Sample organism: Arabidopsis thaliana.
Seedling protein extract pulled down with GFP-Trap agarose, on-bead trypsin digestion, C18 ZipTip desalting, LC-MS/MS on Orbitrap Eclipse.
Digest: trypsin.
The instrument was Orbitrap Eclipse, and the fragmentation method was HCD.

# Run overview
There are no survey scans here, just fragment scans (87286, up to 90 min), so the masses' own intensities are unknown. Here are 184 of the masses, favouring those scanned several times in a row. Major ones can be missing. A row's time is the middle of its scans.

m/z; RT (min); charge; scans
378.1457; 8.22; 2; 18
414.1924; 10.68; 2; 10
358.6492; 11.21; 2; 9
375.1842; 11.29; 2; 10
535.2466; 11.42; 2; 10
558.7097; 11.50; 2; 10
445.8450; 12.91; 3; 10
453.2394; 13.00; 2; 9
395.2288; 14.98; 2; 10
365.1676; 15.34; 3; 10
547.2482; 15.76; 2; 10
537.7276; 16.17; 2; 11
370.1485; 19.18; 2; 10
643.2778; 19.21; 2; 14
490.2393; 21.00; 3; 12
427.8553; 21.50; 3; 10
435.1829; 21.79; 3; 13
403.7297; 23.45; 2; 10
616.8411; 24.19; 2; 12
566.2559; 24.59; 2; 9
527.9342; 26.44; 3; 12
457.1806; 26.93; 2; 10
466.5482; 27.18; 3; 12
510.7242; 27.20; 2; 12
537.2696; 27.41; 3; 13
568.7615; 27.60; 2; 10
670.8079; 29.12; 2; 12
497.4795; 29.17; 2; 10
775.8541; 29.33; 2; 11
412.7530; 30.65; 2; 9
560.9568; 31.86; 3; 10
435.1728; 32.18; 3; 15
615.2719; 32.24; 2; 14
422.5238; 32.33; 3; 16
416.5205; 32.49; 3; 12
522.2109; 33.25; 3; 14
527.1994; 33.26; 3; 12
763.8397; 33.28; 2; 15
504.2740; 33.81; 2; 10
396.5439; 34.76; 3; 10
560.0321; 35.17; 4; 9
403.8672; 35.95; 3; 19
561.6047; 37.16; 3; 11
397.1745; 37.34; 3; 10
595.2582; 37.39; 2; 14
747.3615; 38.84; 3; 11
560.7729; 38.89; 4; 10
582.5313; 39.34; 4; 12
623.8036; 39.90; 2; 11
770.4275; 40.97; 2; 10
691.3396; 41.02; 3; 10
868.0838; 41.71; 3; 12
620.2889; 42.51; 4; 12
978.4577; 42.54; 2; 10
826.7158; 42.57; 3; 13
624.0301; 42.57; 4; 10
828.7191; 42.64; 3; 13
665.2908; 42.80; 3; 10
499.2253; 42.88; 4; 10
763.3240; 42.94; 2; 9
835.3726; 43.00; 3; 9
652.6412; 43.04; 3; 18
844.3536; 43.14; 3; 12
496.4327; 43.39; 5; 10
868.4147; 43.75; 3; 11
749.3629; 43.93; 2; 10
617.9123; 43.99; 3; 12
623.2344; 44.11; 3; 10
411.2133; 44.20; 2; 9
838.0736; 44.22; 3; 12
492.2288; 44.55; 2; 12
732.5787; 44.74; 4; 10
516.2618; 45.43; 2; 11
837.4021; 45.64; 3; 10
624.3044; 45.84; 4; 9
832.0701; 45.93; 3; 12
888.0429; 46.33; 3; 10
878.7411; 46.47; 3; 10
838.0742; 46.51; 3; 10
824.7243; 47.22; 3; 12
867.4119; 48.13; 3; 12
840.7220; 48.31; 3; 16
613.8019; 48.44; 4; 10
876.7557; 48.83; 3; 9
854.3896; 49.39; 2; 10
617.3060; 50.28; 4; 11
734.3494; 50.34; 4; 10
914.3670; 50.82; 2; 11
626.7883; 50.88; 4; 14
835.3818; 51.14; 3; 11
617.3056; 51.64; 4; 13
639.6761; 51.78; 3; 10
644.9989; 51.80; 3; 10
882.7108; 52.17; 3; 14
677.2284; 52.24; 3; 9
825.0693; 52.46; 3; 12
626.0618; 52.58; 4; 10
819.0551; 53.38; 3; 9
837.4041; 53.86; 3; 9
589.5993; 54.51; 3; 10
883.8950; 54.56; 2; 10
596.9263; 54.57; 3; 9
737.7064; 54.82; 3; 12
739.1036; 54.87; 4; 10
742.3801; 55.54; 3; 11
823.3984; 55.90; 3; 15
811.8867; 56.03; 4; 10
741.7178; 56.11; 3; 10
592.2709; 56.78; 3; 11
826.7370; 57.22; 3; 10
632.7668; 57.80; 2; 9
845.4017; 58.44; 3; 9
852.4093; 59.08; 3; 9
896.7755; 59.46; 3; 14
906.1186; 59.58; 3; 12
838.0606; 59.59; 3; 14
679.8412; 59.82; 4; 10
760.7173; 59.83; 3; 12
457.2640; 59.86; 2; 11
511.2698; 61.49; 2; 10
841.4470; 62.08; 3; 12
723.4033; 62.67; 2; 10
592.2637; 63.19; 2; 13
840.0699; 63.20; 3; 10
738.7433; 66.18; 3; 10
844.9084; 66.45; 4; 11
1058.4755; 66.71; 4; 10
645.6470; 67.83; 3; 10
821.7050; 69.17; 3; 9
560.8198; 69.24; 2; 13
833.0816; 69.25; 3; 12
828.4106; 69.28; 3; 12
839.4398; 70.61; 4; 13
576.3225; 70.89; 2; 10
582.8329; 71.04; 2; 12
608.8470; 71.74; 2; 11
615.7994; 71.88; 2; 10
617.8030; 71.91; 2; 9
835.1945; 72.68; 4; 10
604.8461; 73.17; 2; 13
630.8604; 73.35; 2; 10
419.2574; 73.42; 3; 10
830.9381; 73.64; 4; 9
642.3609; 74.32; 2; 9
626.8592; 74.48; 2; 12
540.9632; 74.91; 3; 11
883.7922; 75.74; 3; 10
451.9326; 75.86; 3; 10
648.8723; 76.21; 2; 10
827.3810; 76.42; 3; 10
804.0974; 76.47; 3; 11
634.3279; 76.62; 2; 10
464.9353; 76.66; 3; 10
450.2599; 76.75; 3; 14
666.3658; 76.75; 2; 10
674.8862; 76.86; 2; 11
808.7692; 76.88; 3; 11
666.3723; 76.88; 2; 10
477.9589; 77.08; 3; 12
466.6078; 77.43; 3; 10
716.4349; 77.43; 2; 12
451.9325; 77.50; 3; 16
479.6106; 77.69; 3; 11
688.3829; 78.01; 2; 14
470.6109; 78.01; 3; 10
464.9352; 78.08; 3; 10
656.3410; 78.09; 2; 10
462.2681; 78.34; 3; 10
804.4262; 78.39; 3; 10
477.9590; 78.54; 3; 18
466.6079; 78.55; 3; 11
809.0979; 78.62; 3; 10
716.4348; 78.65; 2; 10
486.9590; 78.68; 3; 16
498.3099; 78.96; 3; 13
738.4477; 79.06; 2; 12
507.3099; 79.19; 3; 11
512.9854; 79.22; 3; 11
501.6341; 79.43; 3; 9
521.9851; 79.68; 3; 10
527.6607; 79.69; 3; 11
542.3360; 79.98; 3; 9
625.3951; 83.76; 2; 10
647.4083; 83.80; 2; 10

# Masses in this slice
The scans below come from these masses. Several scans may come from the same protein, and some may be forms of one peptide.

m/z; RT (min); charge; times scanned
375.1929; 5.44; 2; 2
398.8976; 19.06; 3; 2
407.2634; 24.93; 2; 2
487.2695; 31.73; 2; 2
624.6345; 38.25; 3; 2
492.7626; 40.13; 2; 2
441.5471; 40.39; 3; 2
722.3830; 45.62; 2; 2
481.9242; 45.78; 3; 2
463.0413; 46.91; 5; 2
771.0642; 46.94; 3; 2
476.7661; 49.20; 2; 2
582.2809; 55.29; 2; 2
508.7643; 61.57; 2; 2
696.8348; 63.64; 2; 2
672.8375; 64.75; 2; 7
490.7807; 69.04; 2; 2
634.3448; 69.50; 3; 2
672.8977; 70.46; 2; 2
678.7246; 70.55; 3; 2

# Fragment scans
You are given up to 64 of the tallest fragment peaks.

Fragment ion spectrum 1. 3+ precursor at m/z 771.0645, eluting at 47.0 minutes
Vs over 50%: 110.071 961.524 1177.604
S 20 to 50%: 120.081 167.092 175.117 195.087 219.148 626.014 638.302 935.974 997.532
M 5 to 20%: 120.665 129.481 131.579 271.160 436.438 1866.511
Peak labels: 175.117 [y1 +R]; 638.302 [y4 +YHY]; 961.524 [y7 +PLI]; 1177.604 [y9 +SE]; 935.974 [y16++]; 997.532 [b10]; 219.148 [a2]; 167.092 [internal GH-CO]; 195.087 [internal GH]; 110.071 [H immonium]; 120.081 [F immonium]
Matches:
1) FVGHGVGPVFHSEPLIYHYR (high)
From: Methionine aminopeptidase 1B, chloroplastic (MAP1B, Q9FV52)

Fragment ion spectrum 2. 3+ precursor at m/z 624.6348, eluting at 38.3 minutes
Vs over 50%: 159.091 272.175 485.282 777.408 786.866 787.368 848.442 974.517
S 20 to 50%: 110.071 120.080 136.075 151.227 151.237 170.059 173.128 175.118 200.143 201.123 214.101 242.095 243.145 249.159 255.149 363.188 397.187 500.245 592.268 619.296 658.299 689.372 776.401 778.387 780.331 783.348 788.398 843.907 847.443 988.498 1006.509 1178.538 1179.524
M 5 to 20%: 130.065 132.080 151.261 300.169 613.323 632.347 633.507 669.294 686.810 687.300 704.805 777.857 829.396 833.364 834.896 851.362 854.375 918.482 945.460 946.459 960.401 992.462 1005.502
Peak labels: 363.188 [y3 +SEK]; 500.245 [y4 +H]; 613.323 [y5 +I]; 829.396 [y7 +SE]; 992.462 [y8 +Y]; 1178.538 [y10 +GE]; 658.299 [y11++ +H]; 686.810 [y12++ +G]; 786.866 [y14++ +SL]; 300.169 [b2 +WI]; 777.857 [y14-H2O++]; 834.896 [y15-NH3++]; 854.375 [b15-H2O++]; 272.175 [a2]; 110.071 [H immonium]; 136.075 [Y immonium]; 159.091 [W immonium]; 787.368 [y14++ iso1]
Matches:
1) WISLGHGEYSEIHSEK (very high)
From: Thioredoxin domain-containing protein 9 homolog (At2g18990, O64628)

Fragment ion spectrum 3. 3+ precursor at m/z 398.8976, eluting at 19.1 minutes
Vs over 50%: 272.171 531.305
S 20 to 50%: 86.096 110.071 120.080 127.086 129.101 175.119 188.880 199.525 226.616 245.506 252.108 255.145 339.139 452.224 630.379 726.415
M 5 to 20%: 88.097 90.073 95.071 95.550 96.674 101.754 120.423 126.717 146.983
Peak labels: 175.119 [y1 +R]; 272.171 [y2 +P]; 531.305 [y4 +MK]; 630.379 [y5 +V]; 252.108 [b2 +NH]; 339.139 [b3 +S]; 452.224 [b4 +I]; 226.616 [b4++]; 255.145 [y2-NH3]; 86.096 [L/I immonium]; 110.071 [H immonium]
Matches:
1) NHSIIVMKPR (very high)
From: Trans-cinnamate 4-monooxygenase (CYP73A5, P92994)

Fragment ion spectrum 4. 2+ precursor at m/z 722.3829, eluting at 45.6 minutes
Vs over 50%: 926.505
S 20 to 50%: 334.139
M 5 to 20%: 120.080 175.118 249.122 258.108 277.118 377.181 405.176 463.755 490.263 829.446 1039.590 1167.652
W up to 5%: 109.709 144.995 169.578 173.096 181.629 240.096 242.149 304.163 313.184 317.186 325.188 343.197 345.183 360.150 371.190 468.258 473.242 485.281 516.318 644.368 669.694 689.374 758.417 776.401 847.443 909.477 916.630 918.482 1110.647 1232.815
Peak labels: 175.118 [y1 +R]; 304.163 [y2 +E]; 516.318 [y4 +LV]; 644.368 [y5 +Q]; 758.417 [y6 +N]; 829.446 [y7 +A]; 926.505 [y8 +P]; 463.755 [y8++]; 1039.590 [y9 +L]; 1167.652 [y11 +GA]; 277.118 [b2 +FE]; 334.139 [b3 +G]; 405.176 [b4 +A]; 909.477 [y8-NH3]; 249.122 [a2]; 377.181 [a4]; 240.096 [internal EGA-H2O]; 242.149 [internal QL]; 258.108 [internal EGA]; 371.190 [internal EGAL]; 120.080 [F immonium]
Matches:
1) FEGALPANQLVER (very high)
From: Thioredoxin Y2, chloroplastic (At1g43560, Q8L7S9)

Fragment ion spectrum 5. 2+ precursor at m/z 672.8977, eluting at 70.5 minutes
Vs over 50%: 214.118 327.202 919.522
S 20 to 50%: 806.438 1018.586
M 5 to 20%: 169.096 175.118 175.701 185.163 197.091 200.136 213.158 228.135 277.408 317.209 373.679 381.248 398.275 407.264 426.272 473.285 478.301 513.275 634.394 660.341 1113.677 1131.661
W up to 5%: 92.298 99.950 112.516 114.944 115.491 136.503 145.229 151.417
Peak labels: 407.264 [y3 +FLK]; 478.301 [y4 +A]; 634.394 [y6 +GV]; 806.438 [y8 +GD]; 919.522 [y9 +I]; 1018.586 [y10 +V]; 214.118 [b2 +VN]; 327.202 [b3 +L]; 426.272 [b4 +V]; 197.091 [b2-NH3]; 398.275 [a4]; 185.163 [internal LV-CO]; 200.136 [internal NL-CO]; 213.158 [internal LV]; 228.135 [internal NL]
Matches:
1) VNLVIGDGVAFLK (very high)
From: Spermidine synthase 1 (SPDSYN1, Q9ZUB3)

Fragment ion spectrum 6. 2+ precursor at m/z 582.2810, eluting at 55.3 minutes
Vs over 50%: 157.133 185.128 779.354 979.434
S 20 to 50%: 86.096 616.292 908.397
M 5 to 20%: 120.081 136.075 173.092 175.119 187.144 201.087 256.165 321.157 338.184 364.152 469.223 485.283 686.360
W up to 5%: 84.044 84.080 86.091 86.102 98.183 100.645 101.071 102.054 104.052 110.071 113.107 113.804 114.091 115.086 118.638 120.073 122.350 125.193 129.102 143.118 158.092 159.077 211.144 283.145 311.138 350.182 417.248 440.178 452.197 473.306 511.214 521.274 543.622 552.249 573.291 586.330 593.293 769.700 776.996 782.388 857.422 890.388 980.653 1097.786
Peak labels: 175.119 [y1 +R]; 338.184 [y2 +Y]; 469.223 [y3 +M]; 616.292 [y4 +F]; 779.354 [y5 +Y]; 908.397 [y6 +E]; 979.434 [y7 +A]; 185.128 [b2 +AL]; 256.165 [b3 +A]; 158.092 [y1-NH3]; 321.157 [y2-NH3]; 452.197 [y3-NH3]; 890.388 [y6-H2O]; 157.133 [a2]; 173.092 [internal AE-CO]; 201.087 [internal AE]; 283.145 [internal YF-CO]; 311.138 [internal YF]; 364.152 [internal AEY]; 440.178 [internal EYF]; 84.044 [E-H2O immonium]; 86.096 [L/I immonium]; 102.054 [E immonium]; 104.052 [M immonium]; 120.081 [F immonium]; 136.075 [Y immonium]
Matches:
1) ALAEYFMYR (very high)
From: ATP synthase subunit alpha, chloroplastic (atpA, P56757)

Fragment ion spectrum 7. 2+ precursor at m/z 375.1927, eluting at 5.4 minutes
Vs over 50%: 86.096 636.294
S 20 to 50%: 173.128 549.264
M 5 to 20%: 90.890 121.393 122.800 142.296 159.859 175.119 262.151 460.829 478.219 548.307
Peak labels: 175.119 [y1 +R]; 262.151 [y2 +S]; 549.264 [y5 +ASE]; 636.294 [y6 +S]; 173.128 [a2]; 86.096 [L/I immonium]
Matches:
1) ISASESR (high)
2) ISDTASR (very low)
More than one sequence is compatible with the scan.
From: ATP synthase subunit alpha, chloroplastic (atpA, P56757)

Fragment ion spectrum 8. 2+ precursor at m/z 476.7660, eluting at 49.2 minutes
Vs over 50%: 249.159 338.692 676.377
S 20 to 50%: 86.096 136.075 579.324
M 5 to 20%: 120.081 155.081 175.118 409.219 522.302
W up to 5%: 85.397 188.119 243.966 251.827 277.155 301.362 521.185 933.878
Peak labels: 175.118 [y1 +R]; 409.219 [y3 +SF]; 522.302 [y4 +I]; 579.324 [y5 +G]; 676.377 [y6 +P]; 338.692 [y6++]; 277.155 [b2 +YI]; 249.159 [a2]; 155.081 [internal PG]; 86.096 [L/I immonium]; 120.081 [F immonium]; 136.075 [Y immonium]
Matches:
1) YIPGISFR (very high)
From: Beta-galactosidase 1 (BGAL1, Q9SCW1)

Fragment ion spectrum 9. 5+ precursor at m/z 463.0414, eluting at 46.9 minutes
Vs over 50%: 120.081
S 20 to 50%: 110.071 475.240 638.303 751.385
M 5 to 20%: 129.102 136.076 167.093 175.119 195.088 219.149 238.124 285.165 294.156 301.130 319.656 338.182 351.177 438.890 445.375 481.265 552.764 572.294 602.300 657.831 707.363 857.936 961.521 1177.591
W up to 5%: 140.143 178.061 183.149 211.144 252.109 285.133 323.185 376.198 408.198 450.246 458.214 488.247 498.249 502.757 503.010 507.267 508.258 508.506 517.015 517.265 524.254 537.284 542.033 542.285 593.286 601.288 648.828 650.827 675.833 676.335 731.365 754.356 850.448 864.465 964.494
Same neutral mass as scan 1, in a different charge state and at about the same time. The peaks in common include that scan's y1, y4, y7 and y9.
Peak labels: 175.119 [y1 +R]; 338.182 [y2 +Y]; 475.240 [y3 +H]; 238.124 [y3++]; 638.303 [y4 +Y]; 319.656 [y4++]; 864.465 [y6 +LI]; 961.521 [y7 +P]; 481.265 [y7++]; 1177.591 [y9 +SE]; 657.831 [y10++ +H]; 438.890 [y10+++]; 731.365 [y11++ +F]; 857.936 [y14++ +GPV]; 572.294 [y14+++]; 498.249 [b5]; 751.385 [b8 +VGP]; 376.198 [b8++]; 850.448 [b9 +V]; 675.833 [b13++]; 458.214 [y3-NH3]; 648.828 [y10-H2O++]; 602.300 [b12-H2O++]; 219.149 [a2]; 167.093 [internal GH-CO]; 183.149 [internal PL-CO]; 195.088 [internal GH]; 211.144 [internal PL]; 252.109 [internal GHG]; 285.133 [internal FH]; 294.156 [internal VGH]; 301.130 [internal YH]; 351.177 [internal VGHG]; 110.071 [H immonium]; 120.081 [F immonium]; 136.076 [Y immonium]; 676.335 [b13++ iso1]
Matches:
1) FVGHGVGPVFHSEPLIYHYR (very high)
From: Methionine aminopeptidase 1B, chloroplastic (MAP1B, Q9FV52)

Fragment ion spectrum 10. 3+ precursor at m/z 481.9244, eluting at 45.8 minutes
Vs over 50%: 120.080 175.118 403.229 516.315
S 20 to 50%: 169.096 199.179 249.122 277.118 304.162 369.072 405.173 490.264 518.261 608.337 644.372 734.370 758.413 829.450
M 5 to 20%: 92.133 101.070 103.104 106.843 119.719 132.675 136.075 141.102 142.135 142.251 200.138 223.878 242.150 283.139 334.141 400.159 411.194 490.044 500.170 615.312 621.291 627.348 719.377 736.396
Same neutral mass as scan 4, in a different charge state and at about the same time. Recurring here: that scan's b3, b4, y1, y2, y4, y5, y6 and y7.
Peak labels: 175.118 [y1 +R]; 304.162 [y2 +E]; 403.229 [y3 +V]; 516.315 [y4 +L]; 644.372 [y5 +Q]; 758.413 [y6 +N]; 829.450 [y7 +A]; 277.118 [b2 +FE]; 334.141 [b3 +G]; 405.173 [b4 +A]; 518.261 [b5 +L]; 615.312 [b6 +P]; 627.348 [y5-NH3]; 249.122 [a2]; 490.264 [a5]; 141.102 [internal PA-CO]; 169.096 [internal PA]; 242.150 [internal QL]; 283.139 [internal PAN]; 101.070 [Q immonium]; 120.080 [F immonium]
Matches:
1) FEGALPANQLVER (very high)
From: Thioredoxin Y2, chloroplastic (At1g43560, Q8L7S9)

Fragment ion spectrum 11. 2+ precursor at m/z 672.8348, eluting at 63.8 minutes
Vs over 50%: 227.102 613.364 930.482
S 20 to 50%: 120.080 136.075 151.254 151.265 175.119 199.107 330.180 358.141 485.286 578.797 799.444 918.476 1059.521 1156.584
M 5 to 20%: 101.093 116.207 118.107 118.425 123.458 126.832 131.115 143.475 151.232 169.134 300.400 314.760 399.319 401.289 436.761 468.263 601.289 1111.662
Peak labels: 175.119 [y1 +R]; 401.289 [y3 +LI]; 613.364 [y5 +PD]; 799.444 [y6 +W]; 930.482 [y7 +M]; 1059.521 [y8 +E]; 1156.584 [y9 +P]; 578.797 [y9++]; 358.141 [internal PEM]
Matches:
1) STPEMWPDLIR (very high)
From: Beta-galactosidase 1 (BGAL1, Q9SCW1)

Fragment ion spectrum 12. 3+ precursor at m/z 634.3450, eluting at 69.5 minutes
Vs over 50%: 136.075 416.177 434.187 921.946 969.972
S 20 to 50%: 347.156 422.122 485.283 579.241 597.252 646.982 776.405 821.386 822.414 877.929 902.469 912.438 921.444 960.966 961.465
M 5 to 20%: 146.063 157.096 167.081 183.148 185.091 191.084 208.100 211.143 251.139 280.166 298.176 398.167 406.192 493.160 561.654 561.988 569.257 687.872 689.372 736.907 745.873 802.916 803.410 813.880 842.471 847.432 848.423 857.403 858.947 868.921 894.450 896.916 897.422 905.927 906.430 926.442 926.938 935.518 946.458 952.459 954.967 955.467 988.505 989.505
Peak labels: 935.518 [y8]; 736.907 [y13++]; 561.654 [y15+++ +PL]; 191.084 [a2]; 136.075 [Y immonium]; 561.988 [y15+++ iso1]
Matches:
1) MSPLVSTLHLYDIANVK (low)
From: Malate dehydrogenase, chloroplastic (At3g47520, Q9SN86), if the peptide is right

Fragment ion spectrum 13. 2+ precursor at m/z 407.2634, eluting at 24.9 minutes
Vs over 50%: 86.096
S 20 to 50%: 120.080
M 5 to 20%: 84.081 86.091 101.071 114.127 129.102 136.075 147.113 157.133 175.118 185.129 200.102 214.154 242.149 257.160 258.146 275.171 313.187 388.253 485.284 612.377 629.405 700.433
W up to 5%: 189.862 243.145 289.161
Peak labels: 147.113 [y1 +K]; 275.171 [y2 +Q]; 388.253 [y3 +L]; 629.405 [y5 +QI]; 700.433 [y6 +A]; 185.129 [b2 +IA]; 313.187 [b3 +Q]; 129.102 [y1-H2O]; 257.160 [y2-H2O]; 258.146 [y2-NH3]; 612.377 [y5-NH3]; 157.133 [a2]; 200.102 [internal AQ]; 214.154 [internal QI-CO]; 242.149 [internal QI]; 84.081 [K-NH3 immonium]; 86.096 [L/I immonium]; 101.071 [Q immonium]
Matches:
1) IAQILQK (very high)
From: Alanine--tRNA ligase, chloroplastic/mitochondrial (EMB86, Q9FFC7)

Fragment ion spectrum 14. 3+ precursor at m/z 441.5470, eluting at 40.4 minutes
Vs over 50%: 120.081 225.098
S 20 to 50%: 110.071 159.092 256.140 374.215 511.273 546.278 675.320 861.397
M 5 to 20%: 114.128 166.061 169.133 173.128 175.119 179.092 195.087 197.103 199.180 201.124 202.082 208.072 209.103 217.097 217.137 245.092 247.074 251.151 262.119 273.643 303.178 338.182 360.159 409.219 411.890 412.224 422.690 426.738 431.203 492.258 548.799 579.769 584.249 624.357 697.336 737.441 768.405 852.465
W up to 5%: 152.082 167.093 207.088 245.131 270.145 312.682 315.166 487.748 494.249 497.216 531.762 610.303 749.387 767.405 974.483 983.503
Peak labels: 175.119 [y1 +R]; 338.182 [y2 +Y]; 409.219 [y3 +A]; 546.278 [y4 +H]; 273.643 [y4++]; 675.320 [y5 +E]; 861.397 [y6 +W]; 431.203 [y6++]; 974.483 [y7 +L]; 487.748 [y7++]; 262.119 [b2 +FN]; 422.690 [y6-NH3++]; 579.769 [y9-NH3++]; 245.092 [b2-NH3]; 173.128 [internal SL-CO]; 201.124 [internal SL]; 202.082 [internal NS]; 209.103 [internal HA]; 315.166 [internal NSL]; 110.071 [H immonium]; 120.081 [F immonium]; 159.092 [W immonium]
Matches:
1) FNSLWEHAYR (very high)
From: Probable sucrose-phosphatase 2 (SPP2, Q9SJ66)
Another precursor seems to contribute: SHLMDLLHAQR (3+, m/z 440.90): 225.098 [b2]; 303.178 [y2]; 374.215 [y3]; 511.273 [y4]; 584.249 [b5]; 624.357 [y5]; 697.336 [b6]; 737.441 [y6]; 852.465 [y7]; 983.503 [y8]

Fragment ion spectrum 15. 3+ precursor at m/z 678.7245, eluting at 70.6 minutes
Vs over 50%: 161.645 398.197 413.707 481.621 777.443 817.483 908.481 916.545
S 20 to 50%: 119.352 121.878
Peak labels: 817.483 [y7]; 916.545 [y8 +V]; 398.197 [b7++]; 908.481 [b8 +I]
Matches:
1) KLATEHDIPIVSLTDLIR (low)
From: Monofunctional riboflavin biosynthesis protein RIBA 3, chloroplastic (RIBA3, Q9FN89), if the peptide is right

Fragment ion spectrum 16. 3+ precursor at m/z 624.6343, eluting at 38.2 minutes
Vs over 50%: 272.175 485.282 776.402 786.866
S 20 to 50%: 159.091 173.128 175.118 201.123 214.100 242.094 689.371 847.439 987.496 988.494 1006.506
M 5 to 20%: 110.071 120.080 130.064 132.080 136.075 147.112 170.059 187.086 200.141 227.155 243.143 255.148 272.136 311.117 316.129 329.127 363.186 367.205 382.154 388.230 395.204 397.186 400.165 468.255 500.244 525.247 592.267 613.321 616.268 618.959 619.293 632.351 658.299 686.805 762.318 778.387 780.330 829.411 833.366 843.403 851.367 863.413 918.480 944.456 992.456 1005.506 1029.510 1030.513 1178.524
Same precursor as scan 2 and at about the same time. The peaks in common include scan 2's y4, y5, y7, y8, y10, y11++, y12++ and y14++.
Peak labels: 147.112 [y1 +K]; 363.186 [y3 +SE]; 500.244 [y4 +H]; 613.321 [y5 +I]; 829.411 [y7 +SE]; 992.456 [y8 +Y]; 1178.524 [y10 +GE]; 658.299 [y11++ +H]; 686.805 [y12++ +G]; 786.866 [y14++ +SL]; 843.403 [y15++ +I]; 272.175 [a2]; 618.959 [prec-NH3+++]; 395.204 [internal SLGH]; 110.071 [H immonium]; 136.075 [Y immonium]; 159.091 [W immonium]; 619.293 [prec-NH3+++ iso1]
Matches:
1) WISLGHGEYSEIHSEK (very high)
From: Thioredoxin domain-containing protein 9 homolog (At2g18990, O64628)

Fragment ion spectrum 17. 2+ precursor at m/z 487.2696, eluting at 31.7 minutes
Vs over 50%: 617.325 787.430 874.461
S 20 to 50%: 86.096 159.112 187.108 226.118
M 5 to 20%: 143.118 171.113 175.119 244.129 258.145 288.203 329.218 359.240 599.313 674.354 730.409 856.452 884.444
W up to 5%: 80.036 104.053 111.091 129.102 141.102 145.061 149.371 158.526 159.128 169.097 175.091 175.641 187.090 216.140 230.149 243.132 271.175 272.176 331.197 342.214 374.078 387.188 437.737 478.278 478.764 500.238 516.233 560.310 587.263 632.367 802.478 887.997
Peak labels: 175.119 [y1 +R]; 288.203 [y2 +I]; 359.240 [y3 +A]; 617.325 [y5 +EE]; 730.409 [y6 +L]; 787.430 [y7 +G]; 874.461 [y8 +S]; 437.737 [y8++]; 187.108 [b2 +VS]; 244.129 [b3 +G]; 271.175 [y2-NH3]; 342.214 [y3-NH3]; 599.313 [y5-H2O]; 856.452 [y8-H2O]; 169.097 [b2-H2O]; 226.118 [b3-H2O]; 159.112 [a2]; 143.118 [internal GL-CO]; 145.061 [internal SG]; 171.113 [internal GL]; 243.132 [internal LE]; 258.145 [internal SGL]; 387.188 [internal SGLE]; 86.096 [L/I immonium]
Matches:
1) VSGLEEAIR (very high)
From: Methionine aminopeptidase 1B, chloroplastic (MAP1B, Q9FV52)

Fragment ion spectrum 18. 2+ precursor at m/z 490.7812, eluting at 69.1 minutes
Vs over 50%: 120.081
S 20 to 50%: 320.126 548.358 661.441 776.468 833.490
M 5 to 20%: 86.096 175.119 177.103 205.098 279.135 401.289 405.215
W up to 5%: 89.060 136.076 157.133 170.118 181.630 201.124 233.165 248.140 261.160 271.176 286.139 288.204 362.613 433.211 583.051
Peak labels: 175.119 [y1 +R]; 288.204 [y2 +L]; 401.289 [y3 +L]; 548.358 [y4 +F]; 661.441 [y5 +L]; 776.468 [y6 +D]; 833.490 [y7 +G]; 205.098 [b2 +FG]; 320.126 [b3 +D]; 433.211 [b4 +L]; 271.176 [y2-NH3]; 177.103 [a2]; 405.215 [a4]; 233.165 [internal LF-CO]; 261.160 [internal LF]; 286.139 [internal GDL]; 86.096 [L/I immonium]; 120.081 [F immonium]
Matches:
1) FGDLFLLR (very high)
From: Trans-cinnamate 4-monooxygenase (CYP73A5, P92994)

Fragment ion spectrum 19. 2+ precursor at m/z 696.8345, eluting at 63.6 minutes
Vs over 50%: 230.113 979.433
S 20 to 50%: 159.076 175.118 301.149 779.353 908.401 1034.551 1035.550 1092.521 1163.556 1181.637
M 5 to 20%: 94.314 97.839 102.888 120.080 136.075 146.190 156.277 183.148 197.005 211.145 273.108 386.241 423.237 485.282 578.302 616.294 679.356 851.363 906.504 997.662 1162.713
Relative to scan 6, the neutral mass is about 229.11 Da heavier. The peaks in common include scan 6's y1, y4, y5, y6 and y7.
Peak labels: 175.118 [y1 +R]; 616.294 [y4 +FMY]; 779.353 [y5 +Y]; 908.401 [y6 +E]; 979.433 [y7 +A]; 1092.521 [y8 +L]; 1163.556 [y9 +A]; 159.076 [b2 +TG]; 230.113 [b3 +A]; 301.149 [b4 +A]; 120.080 [F immonium]; 136.075 [Y immonium]
Matches:
1) TGAALAEYFMYR (very high)
From: ATP synthase subunit alpha, chloroplastic (atpA, P56757)

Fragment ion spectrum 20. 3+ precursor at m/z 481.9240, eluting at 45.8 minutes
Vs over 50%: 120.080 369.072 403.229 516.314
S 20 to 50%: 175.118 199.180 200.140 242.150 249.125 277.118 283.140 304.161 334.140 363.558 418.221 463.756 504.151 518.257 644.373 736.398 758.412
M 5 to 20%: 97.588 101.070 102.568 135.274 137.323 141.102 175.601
Same neutral mass as scan 4, in a different charge state and at about the same time. The peaks in common include scan 4's b2, b3, y1, y2, y4, y5, y6 and y8++.
Peak labels: 175.118 [y1 +R]; 304.161 [y2 +E]; 403.229 [y3 +V]; 516.314 [y4 +L]; 644.373 [y5 +Q]; 758.412 [y6 +N]; 463.756 [y8++ +PA]; 277.118 [b2 +FE]; 334.140 [b3 +G]; 518.257 [b5 +AL]; 249.125 [a2]; 242.150 [internal QL]; 283.140 [internal PAN]; 101.070 [Q immonium]; 120.080 [F immonium]
Matches:
1) FEGALPANQLVER (very high)
From: Thioredoxin Y2, chloroplastic (At1g43560, Q8L7S9)

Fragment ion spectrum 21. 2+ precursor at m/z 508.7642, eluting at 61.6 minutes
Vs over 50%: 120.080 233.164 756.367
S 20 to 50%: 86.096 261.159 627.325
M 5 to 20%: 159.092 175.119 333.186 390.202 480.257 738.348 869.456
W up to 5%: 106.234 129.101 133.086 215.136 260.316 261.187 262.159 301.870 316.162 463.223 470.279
Peak labels: 175.119 [y1 +R]; 333.186 [y3 +AS]; 480.257 [y4 +F]; 627.325 [y5 +F]; 756.367 [y6 +E]; 869.456 [y7 +L]; 261.159 [b2 +FL]; 390.202 [b3 +E]; 316.162 [y3-NH3]; 233.164 [a2]; 86.096 [L/I immonium]; 120.080 [F immonium]
Matches:
1) FLEFFASR (very high)
From: Alanine--tRNA ligase, chloroplastic/mitochondrial (EMB86, Q9FFC7)

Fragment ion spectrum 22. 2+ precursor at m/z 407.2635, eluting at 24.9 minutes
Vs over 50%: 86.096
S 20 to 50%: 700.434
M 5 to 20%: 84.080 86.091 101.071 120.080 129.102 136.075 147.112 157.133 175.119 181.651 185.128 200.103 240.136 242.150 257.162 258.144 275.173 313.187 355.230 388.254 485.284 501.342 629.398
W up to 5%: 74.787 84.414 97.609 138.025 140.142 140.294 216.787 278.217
The same precursor as scan 13 and at about the same time. The peaks in common include scan 13's b2, b3, y1, y2, y3, y5 and y6.
Peak labels: 147.112 [y1 +K]; 275.173 [y2 +Q]; 388.254 [y3 +L]; 501.342 [y4 +I]; 629.398 [y5 +Q]; 700.434 [y6 +A]; 185.128 [b2 +IA]; 313.187 [b3 +Q]; 129.102 [y1-H2O]; 257.162 [y2-H2O]; 258.144 [y2-NH3]; 157.133 [a2]; 200.103 [internal AQ]; 242.150 [internal QI]; 84.080 [K-NH3 immonium]; 86.096 [L/I immonium]; 101.071 [Q immonium]
Matches:
1) IAQILQK (very high)
From: Alanine--tRNA ligase, chloroplastic/mitochondrial (EMB86, Q9FFC7)

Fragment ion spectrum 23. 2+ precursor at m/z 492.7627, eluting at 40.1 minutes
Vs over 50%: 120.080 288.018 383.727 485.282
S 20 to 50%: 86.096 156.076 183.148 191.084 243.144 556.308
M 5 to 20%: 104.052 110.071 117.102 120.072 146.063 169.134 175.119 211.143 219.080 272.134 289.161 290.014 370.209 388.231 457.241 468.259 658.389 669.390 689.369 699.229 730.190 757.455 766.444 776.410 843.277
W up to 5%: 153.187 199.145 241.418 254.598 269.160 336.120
Peak labels: 156.076 [y1 +H]; 269.160 [y2 +L]; 370.209 [y3 +T]; 457.241 [y4 +S]; 556.308 [y5 +V]; 669.390 [y6 +L]; 766.444 [y7 +P]; 383.727 [y7++]; 219.080 [b2 +MS]; 191.084 [a2]; 86.096 [L/I immonium]; 104.052 [M immonium]; 110.071 [H immonium]
Matches:
1) MSPLVSTLH (very high)
From: Malate dehydrogenase, chloroplastic (At3g47520, Q9SN86)

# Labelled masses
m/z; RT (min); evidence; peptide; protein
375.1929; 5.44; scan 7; ISASESR; atpA
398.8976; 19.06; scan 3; NHSIIVMKPR; CYP73A5
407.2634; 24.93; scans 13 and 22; IAQILQK; EMB86
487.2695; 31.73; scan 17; VSGLEEAIR; MAP1B
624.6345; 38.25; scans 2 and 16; WISLGHGEYSEIHSEK; At2g18990
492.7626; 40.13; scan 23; MSPLVSTLH; At3g47520
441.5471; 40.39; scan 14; FNSLWEHAYR; SPP2
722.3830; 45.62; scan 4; FEGALPANQLVER; At1g43560
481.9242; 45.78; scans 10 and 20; FEGALPANQLVER; At1g43560
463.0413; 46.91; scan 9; FVGHGVGPVFHSEPLIYHYR; MAP1B
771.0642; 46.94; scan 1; FVGHGVGPVFHSEPLIYHYR; MAP1B
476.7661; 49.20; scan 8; YIPGISFR; BGAL1
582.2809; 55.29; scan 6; ALAEYFMYR; atpA
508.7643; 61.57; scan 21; FLEFFASR; EMB86
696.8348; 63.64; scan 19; TGAALAEYFMYR; atpA
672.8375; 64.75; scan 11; STPEMWPDLIR; BGAL1
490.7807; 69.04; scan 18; FGDLFLLR; CYP73A5
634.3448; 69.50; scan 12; MSPLVSTLHLYDIANVK (uncertain); At3g47520, if the peptide is right
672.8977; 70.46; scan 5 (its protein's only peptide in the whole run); VNLVIGDGVAFLK; SPDSYN1 (rests on one peptide)
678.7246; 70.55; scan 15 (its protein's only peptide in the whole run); KLATEHDIPIVSLTDLIR (uncertain); RIBA3, if the peptide is right (rests on one peptide)

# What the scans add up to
- Scans 1, 9 and 17: 2 peptides of Methionine aminopeptidase 1B, chloroplastic (MAP1B, Q9FV52). These scans cover residues 64-72 and 287-306 of its 369 residues.
- Scans 3 and 18: 2 peptides of Trans-cinnamate 4-monooxygenase (CYP73A5, P92994). These scans cover residues 65-72 and 494-503 of its 505 residues.
- Scans 6, 7 and 19: 3 peptides of ATP synthase subunit alpha, chloroplastic (atpA, P56757). These scans cover residues 122-128 and 242-253 of its 507 residues.
- Scans 8 and 11: 2 peptides of Beta-galactosidase 1 (BGAL1, Q9SCW1). These scans cover residues 60-70 and 141-148 of its 847 residues.
- Scans 13, 21 and 22: 2 peptides of Alanine--tRNA ligase, chloroplastic/mitochondrial (EMB86, Q9FFC7). These scans cover residues 87-94 and 304-310 of its 978 residues.